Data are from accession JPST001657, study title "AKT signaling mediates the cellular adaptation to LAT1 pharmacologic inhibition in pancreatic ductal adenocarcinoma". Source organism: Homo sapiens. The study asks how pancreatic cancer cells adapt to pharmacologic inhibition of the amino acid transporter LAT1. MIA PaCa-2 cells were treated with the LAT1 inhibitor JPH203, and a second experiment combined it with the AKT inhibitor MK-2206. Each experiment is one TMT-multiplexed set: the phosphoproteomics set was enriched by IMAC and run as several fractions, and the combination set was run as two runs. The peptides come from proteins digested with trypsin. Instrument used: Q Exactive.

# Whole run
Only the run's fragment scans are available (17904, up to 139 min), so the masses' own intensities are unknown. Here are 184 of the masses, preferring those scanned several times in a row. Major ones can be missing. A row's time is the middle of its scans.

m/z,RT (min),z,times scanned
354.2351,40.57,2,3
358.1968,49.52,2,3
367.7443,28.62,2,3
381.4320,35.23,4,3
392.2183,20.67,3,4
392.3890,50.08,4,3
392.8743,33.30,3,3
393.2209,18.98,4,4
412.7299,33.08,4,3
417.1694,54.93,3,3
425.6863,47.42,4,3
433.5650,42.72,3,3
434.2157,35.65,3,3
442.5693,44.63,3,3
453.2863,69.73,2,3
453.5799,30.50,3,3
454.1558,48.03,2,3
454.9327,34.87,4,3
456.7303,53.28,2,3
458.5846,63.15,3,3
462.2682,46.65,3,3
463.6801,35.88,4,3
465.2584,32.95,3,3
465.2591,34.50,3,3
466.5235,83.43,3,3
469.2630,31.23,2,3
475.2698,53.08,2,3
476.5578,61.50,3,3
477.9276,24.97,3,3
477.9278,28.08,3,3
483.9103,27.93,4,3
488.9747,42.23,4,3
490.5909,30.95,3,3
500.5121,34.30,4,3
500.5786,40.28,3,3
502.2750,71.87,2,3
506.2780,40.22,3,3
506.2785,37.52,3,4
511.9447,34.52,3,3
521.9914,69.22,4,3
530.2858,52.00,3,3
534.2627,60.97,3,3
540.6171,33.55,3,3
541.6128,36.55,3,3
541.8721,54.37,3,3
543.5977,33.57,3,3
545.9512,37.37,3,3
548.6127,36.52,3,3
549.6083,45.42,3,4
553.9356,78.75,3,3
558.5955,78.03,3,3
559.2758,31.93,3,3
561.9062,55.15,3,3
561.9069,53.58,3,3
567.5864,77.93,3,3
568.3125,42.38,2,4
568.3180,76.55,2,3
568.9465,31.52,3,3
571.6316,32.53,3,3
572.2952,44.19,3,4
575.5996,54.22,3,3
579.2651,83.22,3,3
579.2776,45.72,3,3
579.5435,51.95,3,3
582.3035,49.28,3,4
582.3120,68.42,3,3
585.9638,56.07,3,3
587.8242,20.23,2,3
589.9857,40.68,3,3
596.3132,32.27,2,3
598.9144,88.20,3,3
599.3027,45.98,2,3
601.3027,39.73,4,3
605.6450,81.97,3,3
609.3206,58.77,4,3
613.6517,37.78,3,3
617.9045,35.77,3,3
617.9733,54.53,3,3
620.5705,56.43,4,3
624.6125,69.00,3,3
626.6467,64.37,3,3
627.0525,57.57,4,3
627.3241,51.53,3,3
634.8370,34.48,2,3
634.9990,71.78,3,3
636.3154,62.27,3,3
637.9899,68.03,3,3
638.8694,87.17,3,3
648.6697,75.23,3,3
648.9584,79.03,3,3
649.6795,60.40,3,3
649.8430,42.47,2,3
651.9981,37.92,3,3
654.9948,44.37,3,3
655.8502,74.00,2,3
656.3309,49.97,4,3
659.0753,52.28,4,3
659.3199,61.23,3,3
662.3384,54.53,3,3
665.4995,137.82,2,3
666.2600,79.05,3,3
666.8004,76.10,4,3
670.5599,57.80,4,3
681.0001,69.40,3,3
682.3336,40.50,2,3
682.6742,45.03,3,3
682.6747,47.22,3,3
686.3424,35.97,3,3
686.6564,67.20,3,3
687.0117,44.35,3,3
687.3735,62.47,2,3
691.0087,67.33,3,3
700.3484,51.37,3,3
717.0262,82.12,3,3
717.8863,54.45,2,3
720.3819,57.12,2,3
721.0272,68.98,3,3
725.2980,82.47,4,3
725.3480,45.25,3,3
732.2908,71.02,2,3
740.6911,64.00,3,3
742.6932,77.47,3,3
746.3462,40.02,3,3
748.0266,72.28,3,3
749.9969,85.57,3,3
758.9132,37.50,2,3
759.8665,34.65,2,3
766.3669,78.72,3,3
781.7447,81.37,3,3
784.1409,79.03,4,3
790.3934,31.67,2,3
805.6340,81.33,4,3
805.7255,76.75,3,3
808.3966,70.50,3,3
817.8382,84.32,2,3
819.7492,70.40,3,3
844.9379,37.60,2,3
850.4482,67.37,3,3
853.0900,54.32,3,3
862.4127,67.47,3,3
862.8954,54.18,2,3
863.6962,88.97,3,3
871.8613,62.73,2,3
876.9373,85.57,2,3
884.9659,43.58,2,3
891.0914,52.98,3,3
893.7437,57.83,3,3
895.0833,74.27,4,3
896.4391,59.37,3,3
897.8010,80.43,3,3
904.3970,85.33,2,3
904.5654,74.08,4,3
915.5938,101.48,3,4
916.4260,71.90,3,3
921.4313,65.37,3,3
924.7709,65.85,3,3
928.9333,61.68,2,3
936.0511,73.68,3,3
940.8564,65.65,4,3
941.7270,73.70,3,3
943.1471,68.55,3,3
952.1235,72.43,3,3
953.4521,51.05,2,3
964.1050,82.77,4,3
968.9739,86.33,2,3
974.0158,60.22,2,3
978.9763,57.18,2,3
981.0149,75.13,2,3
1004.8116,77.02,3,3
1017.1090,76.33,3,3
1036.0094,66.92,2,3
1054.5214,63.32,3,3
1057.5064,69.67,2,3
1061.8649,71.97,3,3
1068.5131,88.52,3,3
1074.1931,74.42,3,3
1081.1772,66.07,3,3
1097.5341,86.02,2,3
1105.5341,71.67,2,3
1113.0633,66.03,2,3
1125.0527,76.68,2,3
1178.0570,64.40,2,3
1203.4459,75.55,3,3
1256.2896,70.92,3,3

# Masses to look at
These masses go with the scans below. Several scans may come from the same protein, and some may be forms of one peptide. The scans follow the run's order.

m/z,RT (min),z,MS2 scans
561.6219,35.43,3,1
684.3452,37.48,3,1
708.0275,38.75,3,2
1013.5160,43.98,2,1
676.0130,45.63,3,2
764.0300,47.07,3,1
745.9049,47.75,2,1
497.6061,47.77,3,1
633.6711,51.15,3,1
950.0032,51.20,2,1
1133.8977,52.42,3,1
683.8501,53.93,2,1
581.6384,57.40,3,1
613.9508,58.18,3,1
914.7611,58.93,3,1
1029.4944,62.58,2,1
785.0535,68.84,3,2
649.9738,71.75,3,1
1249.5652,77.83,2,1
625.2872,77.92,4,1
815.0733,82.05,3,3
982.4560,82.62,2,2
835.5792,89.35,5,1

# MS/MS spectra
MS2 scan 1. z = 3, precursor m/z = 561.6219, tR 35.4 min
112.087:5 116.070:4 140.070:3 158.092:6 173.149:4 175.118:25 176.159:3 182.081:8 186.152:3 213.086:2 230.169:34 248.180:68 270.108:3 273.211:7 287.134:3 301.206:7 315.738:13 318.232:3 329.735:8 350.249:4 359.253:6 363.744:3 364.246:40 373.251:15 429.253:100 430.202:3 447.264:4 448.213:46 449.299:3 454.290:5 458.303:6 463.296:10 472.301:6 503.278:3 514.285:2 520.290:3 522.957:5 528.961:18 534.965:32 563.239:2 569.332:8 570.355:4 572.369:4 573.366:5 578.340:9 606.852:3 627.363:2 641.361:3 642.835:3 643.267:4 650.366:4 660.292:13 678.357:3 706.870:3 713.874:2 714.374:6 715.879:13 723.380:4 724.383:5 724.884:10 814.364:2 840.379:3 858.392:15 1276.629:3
Candidate: [TMT6plex]-AK[TMT6plex]S[Phospho]PTPDGSER [confident, 98%]
Fragment assignments: 112.09 is imm(R-NH3); 158.09 is y1-NH3; 175.12 is y1; 230.17 is cleaved tag; 270.11 is internal PDG; 273.21 is a1; 287.13 is y2-NH3; 301.21 is b1; 329.74 is b2++; 364.25 is b3-H3PO4++; 430.20 is y4-H2O; 448.21 is y4; 463.30 is b5-H3PO4++; 503.28 is b5-H2O++; 528.96 is precursor-H3PO4+++; 563.24 is y5; 569.33 is b7-H3PO4++; 641.36 is b9-H3PO4++; 642.84 is y10-H3PO4++; 643.27 is y6-NH3; 660.29 is y6; 840.38 is y8-H2O; 858.39 is y8

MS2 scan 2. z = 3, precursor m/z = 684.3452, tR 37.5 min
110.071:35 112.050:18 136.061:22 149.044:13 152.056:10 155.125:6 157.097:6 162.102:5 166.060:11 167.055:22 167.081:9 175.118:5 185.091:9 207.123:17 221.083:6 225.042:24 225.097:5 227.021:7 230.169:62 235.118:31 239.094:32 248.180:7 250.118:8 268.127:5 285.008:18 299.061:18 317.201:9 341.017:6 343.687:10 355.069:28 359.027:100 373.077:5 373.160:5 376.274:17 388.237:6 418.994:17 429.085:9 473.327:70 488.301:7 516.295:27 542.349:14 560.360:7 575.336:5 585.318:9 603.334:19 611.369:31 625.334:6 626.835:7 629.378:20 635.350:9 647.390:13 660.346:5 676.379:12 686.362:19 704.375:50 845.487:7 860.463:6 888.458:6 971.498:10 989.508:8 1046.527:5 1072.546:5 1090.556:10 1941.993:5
Candidate: [TMT6plex]-SAQSTPSTT[Phospho]PHSSPK[TMT6plex] [possible, 60%]; alternatively [TMT6plex]-SAQSTPSTTPHSS[Phospho]PK[TMT6plex] [unlikely, 20%]; alternatively [TMT6plex]-SAQSTPSTTPHS[Phospho]SPK[TMT6plex] [unlikely, 15%]
The fragments leave the site open.
Fragment assignments under the best match: 110.07 is imm(H); 230.17 is cleaved tag; 317.20 is b1; 376.27 is y1; 388.24 is b2; 473.33 is y2; 488.30 is a3; 516.30 is b3; 542.35 is y3-H2O; 560.36 is y3; 575.34 is a4; 585.32 is b4-H2O; 603.33 is b4; 625.33 is y10-H3PO4++; 629.38 is y4-H2O; 647.39 is y4; 676.38 is a5; 686.36 is b5-H2O; 704.38 is b5; 860.46 is a7; 888.46 is b7; 971.50 is b8-H2O; 989.51 is b8; 1072.55 is b9-H3PO4

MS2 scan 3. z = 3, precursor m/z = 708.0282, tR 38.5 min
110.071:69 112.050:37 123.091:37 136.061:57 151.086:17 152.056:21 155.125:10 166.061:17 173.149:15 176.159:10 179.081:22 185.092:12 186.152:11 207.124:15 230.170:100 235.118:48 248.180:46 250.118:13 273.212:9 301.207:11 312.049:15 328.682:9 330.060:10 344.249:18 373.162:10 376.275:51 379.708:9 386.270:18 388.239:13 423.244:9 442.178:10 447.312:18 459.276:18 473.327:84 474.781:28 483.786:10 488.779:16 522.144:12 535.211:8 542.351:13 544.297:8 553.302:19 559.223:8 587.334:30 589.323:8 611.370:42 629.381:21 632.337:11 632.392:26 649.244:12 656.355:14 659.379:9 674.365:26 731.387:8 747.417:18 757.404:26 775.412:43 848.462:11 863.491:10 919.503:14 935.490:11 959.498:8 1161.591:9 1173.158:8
Candidate: [TMT6plex]-ASAQSTPSTTPHSS[Phospho]PK[TMT6plex] [probable, 95%]
Fragment assignments: 110.07 is imm(H); 230.17 is cleaved tag; 273.21 is a1; 301.21 is b1; 376.28 is y1; 388.24 is b2; 459.28 is b3; 473.33 is y2; 542.35 is y3-H3PO4; 587.33 is b4; 629.38 is y4-H3PO4; 656.36 is b5-H2O; 674.37 is b5; 747.42 is a6; 757.40 is b6-H2O; 775.41 is b6; 863.49 is y6-H3PO4; 959.50 is b8; 1161.59 is b10

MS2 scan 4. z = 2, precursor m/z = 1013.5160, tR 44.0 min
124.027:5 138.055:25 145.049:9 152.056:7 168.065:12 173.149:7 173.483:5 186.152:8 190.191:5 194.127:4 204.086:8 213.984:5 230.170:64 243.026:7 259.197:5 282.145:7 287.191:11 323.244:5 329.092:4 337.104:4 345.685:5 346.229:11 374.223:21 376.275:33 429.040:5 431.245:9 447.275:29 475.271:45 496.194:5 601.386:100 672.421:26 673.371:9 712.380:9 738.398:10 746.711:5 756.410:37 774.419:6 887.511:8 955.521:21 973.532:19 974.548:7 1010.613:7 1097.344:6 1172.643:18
Candidate: [TMT6plex]-GSTPTT[Phospho]PTSSQAPQK[TMT6plex] [probable, 95%]
Fragment assignments: 230.17 is cleaved tag; 259.20 is a1; 287.19 is b1; 346.23 is a2; 374.22 is b2; 376.28 is y1; 447.28 is a3; 475.27 is b3; 601.39 is y3; 672.42 is y4; 673.37 is b5; 756.41 is b6-H3PO4; 887.51 is y6; 974.55 is y7; 1172.64 is y9

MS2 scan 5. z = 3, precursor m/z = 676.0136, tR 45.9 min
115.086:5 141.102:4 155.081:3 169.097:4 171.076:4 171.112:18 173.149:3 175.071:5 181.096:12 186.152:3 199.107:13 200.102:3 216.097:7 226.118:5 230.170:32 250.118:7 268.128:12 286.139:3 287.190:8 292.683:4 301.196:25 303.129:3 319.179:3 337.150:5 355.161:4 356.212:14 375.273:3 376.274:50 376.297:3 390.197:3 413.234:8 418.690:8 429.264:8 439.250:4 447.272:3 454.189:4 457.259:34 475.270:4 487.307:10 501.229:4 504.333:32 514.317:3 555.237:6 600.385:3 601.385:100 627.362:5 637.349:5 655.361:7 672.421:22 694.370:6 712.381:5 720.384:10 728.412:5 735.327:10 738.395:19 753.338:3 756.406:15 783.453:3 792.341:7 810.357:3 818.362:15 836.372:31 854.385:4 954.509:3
Same neutral mass as scan 4, at another charge, but 2 min later. A modification may sit on another residue here, which would move the fragments between the two sites. Shared peaks include scan 4's b1, y1, y3 and y4.
Candidate: [TMT6plex]-GS[Phospho]TPTTPTSSQAPQK[TMT6plex] [probable, 95%]
Fragment assignments: 141.10 is internal AP-CO; 169.10 is internal AP; 171.11 is internal TP-CO; 175.07 is internal SS; 181.10 is internal TP-H2O; 199.11 is internal TP; 200.10 is internal QA; 216.10 is internal SQ; 226.12 is internal PQ; 230.17 is cleaved tag; 268.13 is internal PTS-H2O; 286.14 is internal PTS; 287.19 is b1; 292.68 is y3-NH3++; 301.20 is y3++; 303.13 is internal SSQ; 356.21 is b2-H3PO4; 376.27 is y1; 454.19 is b2; 457.26 is b3-H3PO4; 487.31 is y2-NH3; 501.23 is internal PTSSQ; 504.33 is y2; 555.24 is b3; 601.39 is y3; 637.35 is y10++; 655.36 is b5-H3PO4; 672.42 is y4; 735.33 is b5-H2O; 753.34 is b5; 756.41 is b6-H3PO4; 783.45 is y5-NH3; 836.37 is b6-H2O; 854.39 is b6; 954.51 is b8-H3PO4

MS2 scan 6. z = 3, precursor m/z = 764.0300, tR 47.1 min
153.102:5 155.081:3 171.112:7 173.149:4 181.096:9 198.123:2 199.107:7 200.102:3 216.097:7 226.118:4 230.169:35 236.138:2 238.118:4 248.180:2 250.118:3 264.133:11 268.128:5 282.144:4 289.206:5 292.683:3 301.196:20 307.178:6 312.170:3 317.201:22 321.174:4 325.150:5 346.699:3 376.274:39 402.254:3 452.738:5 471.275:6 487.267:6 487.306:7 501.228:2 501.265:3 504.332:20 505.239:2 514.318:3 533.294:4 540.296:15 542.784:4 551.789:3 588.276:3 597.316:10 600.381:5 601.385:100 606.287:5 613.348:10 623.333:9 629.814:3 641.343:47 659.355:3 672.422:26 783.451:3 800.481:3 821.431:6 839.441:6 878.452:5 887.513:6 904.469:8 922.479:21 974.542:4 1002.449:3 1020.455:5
Candidate: [TMT6plex]-SPGS[Phospho]TPTT[Phospho]PTSSQAPQK[TMT6plex] [possible, 45%]; alternatively [TMT6plex]-SPGST[Phospho]PTT[Phospho]PTSSQAPQK[TMT6plex] [unlikely, 30%]; alternatively [TMT6plex]-SPGSTPT[Phospho]T[Phospho]PTSSQAPQK[TMT6plex] [unlikely, 20%]
The fragments leave the site open.
Fragment assignments under the best match: 155.08 is internal PG; 171.11 is internal TP-CO; 181.10 is internal TP-H2O; 198.12 is internal PQ-CO; 199.11 is internal TP; 200.10 is internal QA; 216.10 is internal SQ; 226.12 is internal PQ; 230.17 is cleaved tag; 289.21 is a1; 292.68 is y3-NH3++; 301.20 is y3++; 317.20 is b1; 376.27 is y1; 471.28 is b3; 487.31 is y2-NH3; 501.23 is internal PTSSQ; 504.33 is y2; 540.30 is b4-H3PO4; 601.39 is y3; 641.34 is b5-H3PO4; 672.42 is y4; 783.45 is y5-NH3; 800.48 is y5; 839.44 is b7-H3PO4; 887.51 is y6; 974.54 is y7; 1020.46 is b8-H3PO4

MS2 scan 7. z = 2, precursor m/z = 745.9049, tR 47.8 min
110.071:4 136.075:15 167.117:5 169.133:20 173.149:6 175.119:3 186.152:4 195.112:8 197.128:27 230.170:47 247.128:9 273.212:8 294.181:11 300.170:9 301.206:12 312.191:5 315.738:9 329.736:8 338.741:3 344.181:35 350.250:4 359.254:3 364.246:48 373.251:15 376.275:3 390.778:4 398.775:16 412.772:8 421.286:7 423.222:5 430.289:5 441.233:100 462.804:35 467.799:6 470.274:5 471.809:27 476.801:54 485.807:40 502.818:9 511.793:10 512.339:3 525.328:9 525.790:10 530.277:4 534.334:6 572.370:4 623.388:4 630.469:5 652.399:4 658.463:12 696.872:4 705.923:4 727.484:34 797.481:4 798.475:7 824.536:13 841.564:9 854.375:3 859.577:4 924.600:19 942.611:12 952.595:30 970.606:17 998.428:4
Candidate: [TMT6plex]-AK[TMT6plex]S[Phospho]PQPPVE [confident, 99%]
Fragment assignments: 167.12 is internal PP-CO; 169.13 is internal PV-CO; 195.11 is internal PP; 197.13 is internal PV; 230.17 is cleaved tag; 247.13 is y2; 273.21 is a1; 294.18 is internal PPV; 301.21 is b1; 344.18 is y3; 412.77 is b4-H3PO4++; 423.22 is y4-H2O; 441.23 is y4; 476.80 is b5-H3PO4++; 525.33 is b6-H3PO4++; 525.79 is b5++; 623.39 is b8-H3PO4++; 630.47 is a2; 658.46 is b2; 727.48 is b3-H3PO4; 824.54 is b4-H3PO4; 952.60 is b5-H3PO4

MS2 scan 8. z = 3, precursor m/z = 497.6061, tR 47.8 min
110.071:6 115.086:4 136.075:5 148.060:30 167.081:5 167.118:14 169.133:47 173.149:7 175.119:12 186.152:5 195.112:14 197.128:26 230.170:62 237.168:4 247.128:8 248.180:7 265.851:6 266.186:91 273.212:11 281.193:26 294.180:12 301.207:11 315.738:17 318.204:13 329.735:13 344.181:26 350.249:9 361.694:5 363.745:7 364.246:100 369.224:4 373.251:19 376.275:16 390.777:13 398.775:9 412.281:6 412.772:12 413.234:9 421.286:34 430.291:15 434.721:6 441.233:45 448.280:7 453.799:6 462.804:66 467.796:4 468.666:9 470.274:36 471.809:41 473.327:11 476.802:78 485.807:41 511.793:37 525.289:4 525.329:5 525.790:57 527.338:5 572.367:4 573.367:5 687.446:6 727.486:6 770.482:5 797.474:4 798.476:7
Same neutral mass as scan 7, at another charge and at about the same time. The peaks in common include that scan's b1, b5++, y2, y3 and y4.
Candidate: [TMT6plex]-AK[TMT6plex]S[Phospho]PQPPVE [confident, 99%]
Fragment assignments: 148.06 is y1; 230.17 is cleaved tag; 247.13 is y2; 273.21 is a1; 294.18 is internal PPV; 301.21 is b1; 329.74 is b2++; 344.18 is y3; 364.25 is b3-H3PO4++; 412.77 is b4-H3PO4++; 413.23 is b3++; 441.23 is y4; 476.80 is b5-H3PO4++; 525.33 is b6-H3PO4++; 525.79 is b5++; 727.49 is b3-H3PO4; 797.47 is a3

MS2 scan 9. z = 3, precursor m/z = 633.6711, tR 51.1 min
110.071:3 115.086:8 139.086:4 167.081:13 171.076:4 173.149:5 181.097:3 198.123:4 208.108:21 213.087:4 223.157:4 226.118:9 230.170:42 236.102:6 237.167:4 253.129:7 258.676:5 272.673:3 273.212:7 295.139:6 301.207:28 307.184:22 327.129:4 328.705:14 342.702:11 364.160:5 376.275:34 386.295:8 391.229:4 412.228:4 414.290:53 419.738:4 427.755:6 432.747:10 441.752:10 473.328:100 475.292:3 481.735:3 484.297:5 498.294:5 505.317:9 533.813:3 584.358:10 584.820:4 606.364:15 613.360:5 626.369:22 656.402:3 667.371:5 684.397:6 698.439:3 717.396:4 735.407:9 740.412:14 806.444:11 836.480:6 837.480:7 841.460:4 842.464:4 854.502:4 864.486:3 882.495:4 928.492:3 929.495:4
Candidate: [TMT6plex]-RSAS[Phospho]APTLAETEK[TMT6plex] [confident, 98%]
Fragment assignments: 230.17 is cleaved tag; 272.67 is b3++; 307.18 is b4-H3PO4++; 342.70 is b5-H3PO4++; 376.28 is y1; 391.23 is b6-H3PO4++; 441.75 is b7-H3PO4++; 481.74 is b7-H2O++; 498.29 is b8-H3PO4++; 505.32 is y2; 533.81 is b9-H3PO4++; 606.36 is y3; 613.36 is b4-H3PO4; 684.40 is b5-H3PO4; 717.40 is y4-H2O; 735.41 is y4; 806.44 is y5; 882.50 is b7-H3PO4

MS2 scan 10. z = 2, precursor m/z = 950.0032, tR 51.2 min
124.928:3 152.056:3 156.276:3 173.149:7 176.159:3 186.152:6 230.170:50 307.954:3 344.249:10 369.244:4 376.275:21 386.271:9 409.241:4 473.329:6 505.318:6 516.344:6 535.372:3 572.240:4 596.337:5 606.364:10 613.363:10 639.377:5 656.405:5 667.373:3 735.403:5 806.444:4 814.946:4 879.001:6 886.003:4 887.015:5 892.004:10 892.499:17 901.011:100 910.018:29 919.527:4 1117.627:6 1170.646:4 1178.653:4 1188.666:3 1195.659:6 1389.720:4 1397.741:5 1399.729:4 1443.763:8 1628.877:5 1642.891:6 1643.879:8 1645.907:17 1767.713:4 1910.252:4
Same neutral mass as scan 9, in a different charge state and at about the same time. Recurring here: scan 9's y1, y2, y3, y4 and y5.
Candidate: [TMT6plex]-RSAS[Phospho]APTLAETEK[TMT6plex] [likely, 75%]; alternatively [TMT6plex]-RS[Phospho]ASAPTLAETEK[TMT6plex] [unlikely, 25%]
The fragments leave the site open.
Fragment assignments under the best match: 230.17 is cleaved tag; 376.28 is y1; 386.27 is b1; 505.32 is y2; 516.34 is a3; 606.36 is y3; 613.36 is b4-H3PO4; 735.40 is y4; 806.44 is y5; 901.01 is precursor-H3PO4++; 919.53 is y6; 1117.63 is y8; 1170.65 is y9-H2O; 1188.67 is y9; 1195.66 is b10-H3PO4

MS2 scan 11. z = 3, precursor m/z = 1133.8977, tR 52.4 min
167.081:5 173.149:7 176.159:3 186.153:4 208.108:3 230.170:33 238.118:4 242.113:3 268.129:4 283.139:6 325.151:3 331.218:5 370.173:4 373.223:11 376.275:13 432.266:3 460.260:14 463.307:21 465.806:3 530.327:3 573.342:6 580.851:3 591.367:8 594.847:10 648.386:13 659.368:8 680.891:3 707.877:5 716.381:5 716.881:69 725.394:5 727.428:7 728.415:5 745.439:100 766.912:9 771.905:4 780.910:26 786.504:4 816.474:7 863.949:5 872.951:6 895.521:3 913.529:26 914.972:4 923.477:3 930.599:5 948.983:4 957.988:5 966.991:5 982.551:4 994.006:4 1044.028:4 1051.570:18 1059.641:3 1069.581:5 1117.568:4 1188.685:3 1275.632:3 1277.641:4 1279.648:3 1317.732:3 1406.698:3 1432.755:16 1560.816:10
Candidate: [TMT6plex]-TEIK[TMT6plex]EEEDQPSTSATQSS[Phospho]PAPGQSK[TMT6plex] [probable, 90%]
Fragment assignments: 230.17 is cleaved tag; 283.14 is internal PGQ; 331.22 is b1; 370.17 is internal PGQS; 373.22 is y5++; 376.28 is y1; 432.27 is a2; 460.26 is b2; 463.31 is y2; 465.81 is b4++; 530.33 is b5++; 573.34 is b3; 591.37 is y3; 594.85 is b6++; 648.39 is y4; 659.37 is b7++; 707.88 is b8-H2O++; 716.88 is b8++; 727.43 is y5-H2O; 728.42 is y5-NH3; 745.44 is y5; 771.91 is b9-H2O++; 780.91 is b9++; 816.47 is y6; 863.95 is b11-H2O++; 872.95 is b11++; 895.52 is y7-H2O; 913.53 is y7; 923.48 is b12++; 930.60 is b4; 957.99 is b13-H2O++; 966.99 is b13++; 982.55 is y8-H3PO4; 994.01 is b14-NH3++; 1044.03 is b15-H2O++; 1059.64 is b5; 1069.58 is y9-H3PO4; 1188.69 is b6; 1317.73 is b7; 1432.76 is b8; 1560.82 is b9

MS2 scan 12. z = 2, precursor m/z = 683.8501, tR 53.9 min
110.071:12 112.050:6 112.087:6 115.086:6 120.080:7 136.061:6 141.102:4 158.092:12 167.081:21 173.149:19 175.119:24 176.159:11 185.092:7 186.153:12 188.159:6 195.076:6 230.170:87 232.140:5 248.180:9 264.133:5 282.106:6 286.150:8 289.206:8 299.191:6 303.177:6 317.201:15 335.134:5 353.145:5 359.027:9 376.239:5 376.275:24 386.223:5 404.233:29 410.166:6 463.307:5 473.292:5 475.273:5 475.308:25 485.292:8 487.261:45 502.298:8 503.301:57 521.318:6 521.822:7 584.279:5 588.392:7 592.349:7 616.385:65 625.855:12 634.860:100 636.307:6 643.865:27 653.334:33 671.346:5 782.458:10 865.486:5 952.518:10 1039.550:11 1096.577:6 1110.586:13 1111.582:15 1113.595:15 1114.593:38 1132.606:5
Candidate: [TMT6plex]-SSVLPS[Phospho]PSAGR [confident, 99%]
Fragment assignments: 112.09 is imm(R-NH3); 158.09 is y1-NH3; 167.08 is internal PS-H2O; 175.12 is y1; 185.09 is internal PS; 230.17 is cleaved tag; 232.14 is y2; 286.15 is y3-NH3; 289.21 is a1; 303.18 is y3; 317.20 is b1; 376.24 is a2; 386.22 is b2-H2O; 404.23 is b2; 475.31 is a3; 485.29 is b3-H2O; 487.26 is y5; 503.30 is b3; 588.39 is a4; 616.39 is b4; 634.86 is precursor-H3PO4++; 653.33 is y7-H3PO4; 782.46 is b6-H3PO4; 865.49 is y9-H3PO4; 952.52 is y10-H3PO4

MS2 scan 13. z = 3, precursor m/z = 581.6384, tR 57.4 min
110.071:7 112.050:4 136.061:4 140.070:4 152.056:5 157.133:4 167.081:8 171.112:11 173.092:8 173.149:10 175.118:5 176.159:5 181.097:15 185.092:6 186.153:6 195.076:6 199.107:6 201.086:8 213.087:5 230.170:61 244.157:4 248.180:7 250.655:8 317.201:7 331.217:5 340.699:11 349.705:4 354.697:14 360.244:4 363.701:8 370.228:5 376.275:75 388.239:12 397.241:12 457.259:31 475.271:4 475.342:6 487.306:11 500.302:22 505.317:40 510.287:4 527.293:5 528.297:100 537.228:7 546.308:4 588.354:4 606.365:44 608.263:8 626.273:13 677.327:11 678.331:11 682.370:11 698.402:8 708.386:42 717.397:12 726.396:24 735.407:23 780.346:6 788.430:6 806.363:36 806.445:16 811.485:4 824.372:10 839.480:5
Against scan 9, the neutral mass is about 156.10 Da lighter. The peaks in common include scan 9's y1, y2, y3, y4 and y5.
Candidate: [TMT6plex]-SAS[Phospho]APTLAETEK[TMT6plex] [probable, 95%]
Fragment assignments: 171.11 is internal PT-CO; 173.09 is internal AE-CO; 181.10 is internal PT-H2O; 199.11 is internal PT; 201.09 is internal AE; 230.17 is cleaved tag; 244.16 is y2-H2O++; 317.20 is b1; 360.24 is a2; 370.23 is b2-H2O; 376.28 is y1; 388.24 is b2; 457.26 is b3-H3PO4; 487.31 is y2-H2O; 505.32 is y2; 528.30 is b4-H3PO4; 537.23 is b3-H2O; 588.35 is y3-H2O; 606.37 is y3; 608.26 is b4-H2O; 626.27 is b4; 678.33 is y10++; 717.40 is y4-H2O; 726.40 is b6-H3PO4; 735.41 is y4; 788.43 is y5-H2O; 806.36 is b6-H2O; 806.45 is y5; 824.37 is b6; 839.48 is b7-H3PO4

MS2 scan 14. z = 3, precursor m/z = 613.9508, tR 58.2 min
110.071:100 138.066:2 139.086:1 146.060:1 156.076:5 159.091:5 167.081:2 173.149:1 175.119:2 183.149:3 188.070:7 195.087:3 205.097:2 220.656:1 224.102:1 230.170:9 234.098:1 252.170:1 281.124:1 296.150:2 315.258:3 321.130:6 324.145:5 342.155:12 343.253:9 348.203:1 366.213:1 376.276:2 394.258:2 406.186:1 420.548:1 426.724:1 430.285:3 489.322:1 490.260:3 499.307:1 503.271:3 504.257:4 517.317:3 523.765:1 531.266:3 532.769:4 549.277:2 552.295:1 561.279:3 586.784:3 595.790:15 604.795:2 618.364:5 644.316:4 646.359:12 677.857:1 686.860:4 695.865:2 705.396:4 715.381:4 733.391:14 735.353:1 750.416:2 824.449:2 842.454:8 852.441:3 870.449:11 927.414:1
Candidate: [TMT6plex]-LSSESHHGGS[Phospho]PIHW [confident, 99%]
Fragment assignments: 110.07 is imm(H); 159.09 is imm(W); 195.09 is internal HG; 205.10 is y1; 230.17 is cleaved tag; 315.26 is a1; 324.15 is y2-H2O; 342.16 is y2; 343.25 is b1; 348.20 is internal PIH; 426.72 is b6-H2O++; 430.29 is b2; 489.32 is a3; 499.31 is b3-H2O; 504.26 is b7++; 517.32 is b3; 523.77 is b8-H2O++; 532.77 is b8++; 552.30 is y4; 561.28 is b9++; 595.79 is b10-H3PO4++; 618.36 is a4; 644.32 is b11-H3PO4++; 646.36 is b4; 705.40 is a5; 715.38 is b5-H2O; 733.39 is b5; 735.35 is y7-H3PO4; 842.45 is a6; 852.44 is b6-H2O; 870.45 is b6

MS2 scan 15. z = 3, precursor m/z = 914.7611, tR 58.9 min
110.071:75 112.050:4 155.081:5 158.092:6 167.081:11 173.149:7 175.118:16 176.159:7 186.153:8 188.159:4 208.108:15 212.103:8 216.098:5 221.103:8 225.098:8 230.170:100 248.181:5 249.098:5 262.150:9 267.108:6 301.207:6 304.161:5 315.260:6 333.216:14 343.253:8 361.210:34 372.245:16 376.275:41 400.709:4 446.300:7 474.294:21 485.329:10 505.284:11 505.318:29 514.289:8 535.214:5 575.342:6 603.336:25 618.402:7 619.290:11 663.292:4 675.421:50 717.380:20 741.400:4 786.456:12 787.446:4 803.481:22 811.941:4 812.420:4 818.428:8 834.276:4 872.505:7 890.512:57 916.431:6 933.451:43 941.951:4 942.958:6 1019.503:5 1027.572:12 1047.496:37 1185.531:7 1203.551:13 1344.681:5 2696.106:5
Candidate: [TMT6plex]-MLENTDNSS[Phospho]PSTEHSQGLEK[TMT6plex] [likely, 80%]; alternatively [TMT6plex]-MLENTDNS[Phospho]SPSTEHSQGLEK[TMT6plex] [unlikely, 15%]
The fragments leave the site open.
Fragment assignments under the best match: 110.07 is imm(H); 216.10 is internal NT; 225.10 is internal HS; 230.17 is cleaved tag; 249.10 is internal EH-H2O; 267.11 is internal EH; 333.22 is a1; 361.21 is b1; 376.28 is y1; 446.30 is a2; 474.29 is b2; 505.28 is y7-H2O++; 505.32 is y2; 514.29 is y7++; 575.34 is a3; 603.34 is b3; 618.40 is y3; 675.42 is y4; 717.38 is b4; 786.46 is y5-NH3; 803.48 is y5; 818.43 is b5; 872.51 is y6-H2O; 890.51 is y6; 916.43 is b6-NH3; 933.45 is b6; 1019.50 is a7; 1027.57 is y7; 1047.50 is b7; 1203.55 is b9-H3PO4; 1344.68 is y10

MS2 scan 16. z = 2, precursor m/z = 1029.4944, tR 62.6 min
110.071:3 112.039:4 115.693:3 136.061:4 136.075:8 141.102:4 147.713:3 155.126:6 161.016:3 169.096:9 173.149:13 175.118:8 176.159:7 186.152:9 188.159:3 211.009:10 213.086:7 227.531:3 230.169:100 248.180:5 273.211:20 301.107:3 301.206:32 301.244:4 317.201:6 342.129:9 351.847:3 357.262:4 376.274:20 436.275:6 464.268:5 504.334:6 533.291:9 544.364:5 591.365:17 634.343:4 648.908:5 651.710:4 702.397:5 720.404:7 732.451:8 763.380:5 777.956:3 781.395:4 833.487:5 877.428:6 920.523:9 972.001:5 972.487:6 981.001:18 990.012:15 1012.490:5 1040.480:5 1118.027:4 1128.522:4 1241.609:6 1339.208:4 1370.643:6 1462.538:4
Candidate: [TMT6plex]-AYS[Phospho]TENYSLESQK[TMT6plex] [probable, 85%]; alternatively [TMT6plex]-AYST[Phospho]ENYSLESQK[TMT6plex] [unlikely, 10%]
The fragments leave the site open.
Fragment assignments under the best match: 136.08 is imm(Y); 230.17 is cleaved tag; 273.21 is a1; 301.21 is b1; 376.27 is y1; 436.28 is a2; 464.27 is b2; 504.33 is y2; 533.29 is b3-H3PO4; 591.37 is y3; 634.34 is b4-H3PO4; 702.40 is y4-H2O; 720.40 is y4; 763.38 is b5-H3PO4; 833.49 is y5; 877.43 is b6-H3PO4; 920.52 is y6; 1040.48 is b7-H3PO4

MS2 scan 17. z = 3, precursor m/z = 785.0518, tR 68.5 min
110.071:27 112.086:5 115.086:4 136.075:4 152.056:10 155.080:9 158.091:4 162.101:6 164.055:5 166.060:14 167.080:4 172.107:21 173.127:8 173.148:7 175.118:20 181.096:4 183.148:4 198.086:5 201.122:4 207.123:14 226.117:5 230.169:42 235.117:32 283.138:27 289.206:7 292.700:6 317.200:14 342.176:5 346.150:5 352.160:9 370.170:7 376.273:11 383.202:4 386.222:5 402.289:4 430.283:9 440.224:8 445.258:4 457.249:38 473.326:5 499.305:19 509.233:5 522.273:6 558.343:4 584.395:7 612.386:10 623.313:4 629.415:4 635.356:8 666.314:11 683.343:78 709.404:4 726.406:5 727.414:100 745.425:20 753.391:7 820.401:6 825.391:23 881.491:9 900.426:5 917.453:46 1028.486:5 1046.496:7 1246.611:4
Candidate: [TMT6plex]-SLS[Phospho]LDPGQSLEPHPEGPQR [confident, 99%]
Fragment assignments: 110.07 is imm(H); 112.09 is imm(R-NH3); 155.08 is internal PG; 158.09 is y1-NH3; 173.13 is internal SL-CO; 175.12 is y1; 201.12 is internal SL; 207.12 is internal PH-CO; 226.12 is internal PQ; 230.17 is cleaved tag; 235.12 is internal PH; 283.14 is internal PGQ; 289.21 is a1; 317.20 is b1; 342.18 is y6++; 370.17 is internal PGQS; 383.20 is y3-NH3; 402.29 is a2; 430.28 is b2; 440.22 is y4-NH3; 457.25 is y4; 499.31 is b3-H3PO4; 509.23 is internal PEGPQ; 612.39 is b4-H3PO4; 666.31 is y6-NH3; 683.34 is y6; 727.41 is b5-H3PO4; 820.40 is y7; 825.39 is b5; 881.49 is b7-H3PO4; 900.43 is y8-NH3; 917.45 is y8; 1028.49 is y9-H2O; 1046.50 is y9; 1246.61 is y11

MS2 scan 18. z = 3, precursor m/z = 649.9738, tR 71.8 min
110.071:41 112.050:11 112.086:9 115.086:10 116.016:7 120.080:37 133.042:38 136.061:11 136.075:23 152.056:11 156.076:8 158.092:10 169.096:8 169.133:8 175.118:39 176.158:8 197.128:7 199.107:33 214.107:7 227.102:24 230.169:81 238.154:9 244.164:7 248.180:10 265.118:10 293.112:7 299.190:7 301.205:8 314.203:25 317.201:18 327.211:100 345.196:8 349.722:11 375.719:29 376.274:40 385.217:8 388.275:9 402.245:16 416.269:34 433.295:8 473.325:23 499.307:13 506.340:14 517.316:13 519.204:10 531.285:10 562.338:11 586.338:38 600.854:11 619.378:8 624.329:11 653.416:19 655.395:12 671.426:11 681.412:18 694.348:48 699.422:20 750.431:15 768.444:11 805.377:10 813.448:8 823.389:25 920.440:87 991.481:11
Candidate: [TMT6plex]-SVTS[Phospho]LC[Carbamidomethyl]APEYENIR [probable, 95%]
Fragment assignments: 112.09 is imm(R-NH3); 133.04 is imm(C(cam)); 136.08 is imm(Y); 158.09 is y1-NH3; 175.12 is y1; 230.17 is cleaved tag; 317.20 is b1; 385.22 is y3-NH3; 388.28 is a2; 402.25 is y3; 416.27 is b2; 499.31 is b3-H2O; 517.32 is b3; 519.20 is internal PEYE; 531.29 is y4; 586.34 is b4-H3PO4; 694.35 is y5; 699.42 is b5-H3PO4; 805.38 is y6-H2O; 823.39 is y6; 920.44 is y7; 991.48 is y8

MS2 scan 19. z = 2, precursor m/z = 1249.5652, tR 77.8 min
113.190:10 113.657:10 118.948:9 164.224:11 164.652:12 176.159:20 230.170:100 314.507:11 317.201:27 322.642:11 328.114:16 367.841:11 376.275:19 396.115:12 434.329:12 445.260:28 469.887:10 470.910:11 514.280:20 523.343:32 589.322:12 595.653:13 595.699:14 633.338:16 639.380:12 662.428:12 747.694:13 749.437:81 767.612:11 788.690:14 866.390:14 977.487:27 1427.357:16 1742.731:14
Candidate: [TMT6plex]-SQSTT[Phospho]FNPDDMSEPEFK[TMT6plex] [likely, 65%]; alternatively [TMT6plex]-SQS[Phospho]TTFNPDDMSEPEFK[TMT6plex] [unlikely, 20%]
The fragments leave the site open.
Fragment assignments under the best match: 230.17 is cleaved tag; 317.20 is b1; 328.11 is internal PDD; 376.28 is y1; 445.26 is b2; 514.28 is b3-H2O; 523.34 is y2; 633.34 is b4; 749.44 is y4; 977.49 is b7-H3PO4

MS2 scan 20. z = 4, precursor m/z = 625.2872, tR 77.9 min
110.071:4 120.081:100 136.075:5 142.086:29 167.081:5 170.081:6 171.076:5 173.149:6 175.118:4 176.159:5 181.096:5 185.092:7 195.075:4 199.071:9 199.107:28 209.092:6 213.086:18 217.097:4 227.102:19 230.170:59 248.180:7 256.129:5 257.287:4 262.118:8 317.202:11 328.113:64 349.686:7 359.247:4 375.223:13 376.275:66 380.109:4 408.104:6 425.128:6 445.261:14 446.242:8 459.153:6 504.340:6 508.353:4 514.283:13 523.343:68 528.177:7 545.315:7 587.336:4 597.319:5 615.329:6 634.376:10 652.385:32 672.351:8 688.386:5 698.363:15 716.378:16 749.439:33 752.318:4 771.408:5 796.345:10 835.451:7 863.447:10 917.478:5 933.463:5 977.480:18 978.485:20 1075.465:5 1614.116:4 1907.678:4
Candidate: [TMT6plex]-SQS[Phospho]TTFNPDDMSEPEFK[TMT6plex] [likely, 80%]; alternatively [TMT6plex]-SQST[Phospho]TFNPDDMSEPEFK[TMT6plex] [unlikely, 10%]; alternatively [TMT6plex]-SQSTT[Phospho]FNPDDMSEPEFK[TMT6plex] [unlikely, 5%]
The fragments leave the site open.
Fragment assignments under the best match: 120.08 is imm(F); 185.09 is internal PD-CO; 199.11 is internal EP-CO; 209.09 is internal EP-H2O; 213.09 is internal PD; 227.10 is internal EP; 230.17 is cleaved tag; 262.12 is internal FN; 317.20 is b1; 328.11 is internal PDD; 359.25 is y1-NH3; 375.22 is y4++; 376.28 is y1; 445.26 is b2; 459.15 is internal PDDM; 514.28 is b3-H3PO4; 523.34 is y2; 615.33 is b4-H3PO4; 634.38 is y3-H2O; 652.39 is y3; 716.38 is b5-H3PO4; 749.44 is y4; 796.35 is b5-H2O; 863.45 is b6-H3PO4; 977.48 is b7-H3PO4; 978.49 is b7-H3PO4 isotope; 1075.47 is b7

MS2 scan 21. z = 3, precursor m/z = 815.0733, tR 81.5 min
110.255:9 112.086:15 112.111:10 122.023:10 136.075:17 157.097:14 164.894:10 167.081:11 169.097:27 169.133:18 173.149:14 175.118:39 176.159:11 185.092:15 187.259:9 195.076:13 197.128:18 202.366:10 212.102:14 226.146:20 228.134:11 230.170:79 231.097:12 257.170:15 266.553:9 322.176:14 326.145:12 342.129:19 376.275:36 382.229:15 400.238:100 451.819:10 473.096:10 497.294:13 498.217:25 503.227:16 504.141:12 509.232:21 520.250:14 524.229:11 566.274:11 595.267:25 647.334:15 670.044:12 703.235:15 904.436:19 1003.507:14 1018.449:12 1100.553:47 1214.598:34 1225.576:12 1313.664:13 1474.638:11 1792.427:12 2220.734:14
Candidate: [TMT6plex]-ST[Phospho]PPPNNLVNPVQELETER [likely, 65%]; alternatively [TMT6plex]-S[Phospho]TPPPNNLVNPVQELETER [unlikely, 35%]
The fragments leave the site open.
Fragment assignments under the best match: 112.09 is imm(R-NH3); 175.12 is y1; 230.17 is cleaved tag; 326.15 is internal PNN; 400.24 is b2-H3PO4; 497.29 is b3-H3PO4; 498.22 is b2; 520.25 is internal PPPNN; 595.27 is b3; 647.33 is y5; 904.44 is y7; 1003.51 is y8; 1100.55 is y9; 1214.60 is y10; 1313.66 is y11

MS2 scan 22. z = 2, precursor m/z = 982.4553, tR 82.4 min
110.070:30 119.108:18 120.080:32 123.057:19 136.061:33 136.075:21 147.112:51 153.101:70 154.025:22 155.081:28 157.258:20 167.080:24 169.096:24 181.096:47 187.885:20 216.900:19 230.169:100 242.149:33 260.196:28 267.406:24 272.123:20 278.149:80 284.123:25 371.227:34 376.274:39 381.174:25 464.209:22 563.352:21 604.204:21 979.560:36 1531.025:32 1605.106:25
Candidate: [Acetyl]-AASTDMAGLEES[Phospho]FRK[TMT6plex] [unlikely, 35%]
Fragment assignments: 120.08 is imm(F); 167.08 is b2-H2O; 230.17 is cleaved tag; 272.12 is b3; 376.27 is y1

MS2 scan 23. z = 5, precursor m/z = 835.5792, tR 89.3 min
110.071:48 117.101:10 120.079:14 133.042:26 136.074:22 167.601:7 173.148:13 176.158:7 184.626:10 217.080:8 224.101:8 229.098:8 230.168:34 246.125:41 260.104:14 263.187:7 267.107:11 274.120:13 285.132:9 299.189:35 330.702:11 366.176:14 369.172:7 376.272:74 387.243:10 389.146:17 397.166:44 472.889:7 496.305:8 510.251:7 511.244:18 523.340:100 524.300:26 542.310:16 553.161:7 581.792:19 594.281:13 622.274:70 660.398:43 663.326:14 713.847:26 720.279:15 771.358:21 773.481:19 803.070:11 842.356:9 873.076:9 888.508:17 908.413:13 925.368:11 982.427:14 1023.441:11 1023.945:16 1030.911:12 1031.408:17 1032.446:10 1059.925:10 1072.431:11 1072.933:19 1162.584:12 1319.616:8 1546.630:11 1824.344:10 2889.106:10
Candidate: [TMT6plex]-S[Phospho]PQPPVEEEDEHFDDTVVC[Carbamidomethyl]LDTYNC[Carbamidomethyl]DLHFK[TMT6plex] [confident, 99%]
Fragment assignments: 110.07 is imm(H); 120.08 is imm(F); 133.04 is imm(C(cam)); 136.07 is imm(Y); 217.08 is internal DT; 230.17 is cleaved tag; 246.13 is internal C[Carbamidomethyl]L-CO; 260.10 is internal VC[Carbamidomethyl]; 267.11 is internal EH; 274.12 is internal C[Carbamidomethyl]L; 285.13 is internal HF; 330.70 is y3++; 366.18 is internal DLH; 369.17 is a1; 376.27 is y1; 387.24 is y4++; 389.15 is internal C[Carbamidomethyl]LD; 397.17 is b1; 523.34 is y2; 524.30 is b3-H3PO4; 581.79 is y7++; 594.28 is a3; 622.27 is b3; 660.40 is y3; 663.33 is y8++; 713.85 is y9++; 771.36 is y10++; 773.48 is y4; 842.36 is b12++; 888.51 is y5; 1030.91 is b15++; 1031.41 is b15++ isotope; 1032.45 is b16-H3PO4++; 1072.43 is b16-H2O++; 1072.93 is b16-H2O++ isotope; 1162.58 is y7; 1319.62 is b10-H3PO4; 1546.63 is b11

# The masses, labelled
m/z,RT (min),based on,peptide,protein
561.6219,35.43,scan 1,[TMT6plex]-AK[TMT6plex]S[Phospho]PTPDGSER,YTHDC1
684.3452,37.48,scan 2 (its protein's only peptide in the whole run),[TMT6plex]-SAQSTPSTT[Phospho]PHSSPK[TMT6plex] (site uncertain),KIAA1191 (rests on one peptide)
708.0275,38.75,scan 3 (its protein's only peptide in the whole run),[TMT6plex]-ASAQSTPSTTPHSS[Phospho]PK[TMT6plex],KIAA1191 (rests on one peptide)
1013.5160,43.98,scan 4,[TMT6plex]-GSTPTT[Phospho]PTSSQAPQK[TMT6plex],NUP214
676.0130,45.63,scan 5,[TMT6plex]-GS[Phospho]TPTTPTSSQAPQK[TMT6plex],NUP214
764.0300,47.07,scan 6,[TMT6plex]-SPGS[Phospho]TPTT[Phospho]PTSSQAPQK[TMT6plex] (site uncertain),NUP214
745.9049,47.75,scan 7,[TMT6plex]-AK[TMT6plex]S[Phospho]PQPPVE,HNRNPU
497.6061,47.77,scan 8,[TMT6plex]-AK[TMT6plex]S[Phospho]PQPPVE,HNRNPU
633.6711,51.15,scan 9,[TMT6plex]-RSAS[Phospho]APTLAETEK[TMT6plex],PPFIBP1
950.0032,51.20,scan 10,[TMT6plex]-RSAS[Phospho]APTLAETEK[TMT6plex] (site uncertain),PPFIBP1
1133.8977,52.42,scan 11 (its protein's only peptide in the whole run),[TMT6plex]-TEIK[TMT6plex]EEEDQPSTSATQSS[Phospho]PAPGQSK[TMT6plex],EP300 (rests on one peptide)
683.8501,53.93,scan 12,[TMT6plex]-SSVLPS[Phospho]PSAGR,a variant or close relative of NUP214
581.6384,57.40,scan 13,[TMT6plex]-SAS[Phospho]APTLAETEK[TMT6plex],PPFIBP1
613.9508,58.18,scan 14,[TMT6plex]-LSSESHHGGS[Phospho]PIHW,YTHDC1
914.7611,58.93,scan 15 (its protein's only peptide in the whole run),[TMT6plex]-MLENTDNSS[Phospho]PSTEHSQGLEK[TMT6plex] (site uncertain),ZC3HAV1L (rests on one peptide)
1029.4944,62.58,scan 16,[TMT6plex]-AYS[Phospho]TENYSLESQK[TMT6plex] (site uncertain),FGD6
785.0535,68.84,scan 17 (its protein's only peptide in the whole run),[TMT6plex]-SLS[Phospho]LDPGQSLEPHPEGPQR,FGD1 (rests on one peptide)
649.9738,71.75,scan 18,[TMT6plex]-SVTS[Phospho]LC[Carbamidomethyl]APEYENIR,FGD6
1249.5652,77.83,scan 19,[TMT6plex]-SQSTT[Phospho]FNPDDMSEPEFK[TMT6plex] (site uncertain),PPFIBP1 (or a close relative)
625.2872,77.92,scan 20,[TMT6plex]-SQS[Phospho]TTFNPDDMSEPEFK[TMT6plex] (site uncertain),PPFIBP1 (or a close relative)
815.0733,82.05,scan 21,[TMT6plex]-ST[Phospho]PPPNNLVNPVQELETER (site uncertain),EHBP1
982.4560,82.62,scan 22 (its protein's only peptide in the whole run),[Acetyl]-AASTDMAGLEES[Phospho]FRK[TMT6plex] (only a guess),"TPPP3, if the peptide is right (rests on one peptide)"
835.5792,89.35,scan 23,[TMT6plex]-S[Phospho]PQPPVEEEDEHFDDTVVC[Carbamidomethyl]LDTYNC[Carbamidomethyl]DLHFK[TMT6plex],HNRNPU

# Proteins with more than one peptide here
- Scans 1 and 14: 2 peptides of YTH domain-containing protein 1 (YTHDC1, Q96MU7). These scans cover residues 144-154 and 415-428 of its 727 residues.
- Scans 2 and 3: 2 peptides of Putative monooxygenase p33MONOX (KIAA1191, Q96A73). These scans cover residues 170-185 of its 305 residues.
- Scans 4, 5, 6 and 12: 3 peptides of Nuclear pore complex protein Nup214 (NUP214, P35658) or of its close relatives.
- Scans 7, 8 and 23: 2 peptides of Heterogeneous nuclear ribonucleoprotein U (HNRNPU, Q00839). These scans cover residues 269-300 of its 825 residues.
- Scans 9, 10, 13, 19 and 20: 3 peptides of Isoform 2 of Liprin-beta-1 (PPFIBP1, Q86W92-2). These scans cover residues 531-543 and 593-609 of its 1005 residues. 1 of the peptides could also come from a close relative.
- Scans 16 and 18: 2 peptides of FYVE, RhoGEF and PH domain-containing protein 6 (FGD6, Q6ZV73). These scans cover residues 690-702 and 739-752 of its 1430 residues.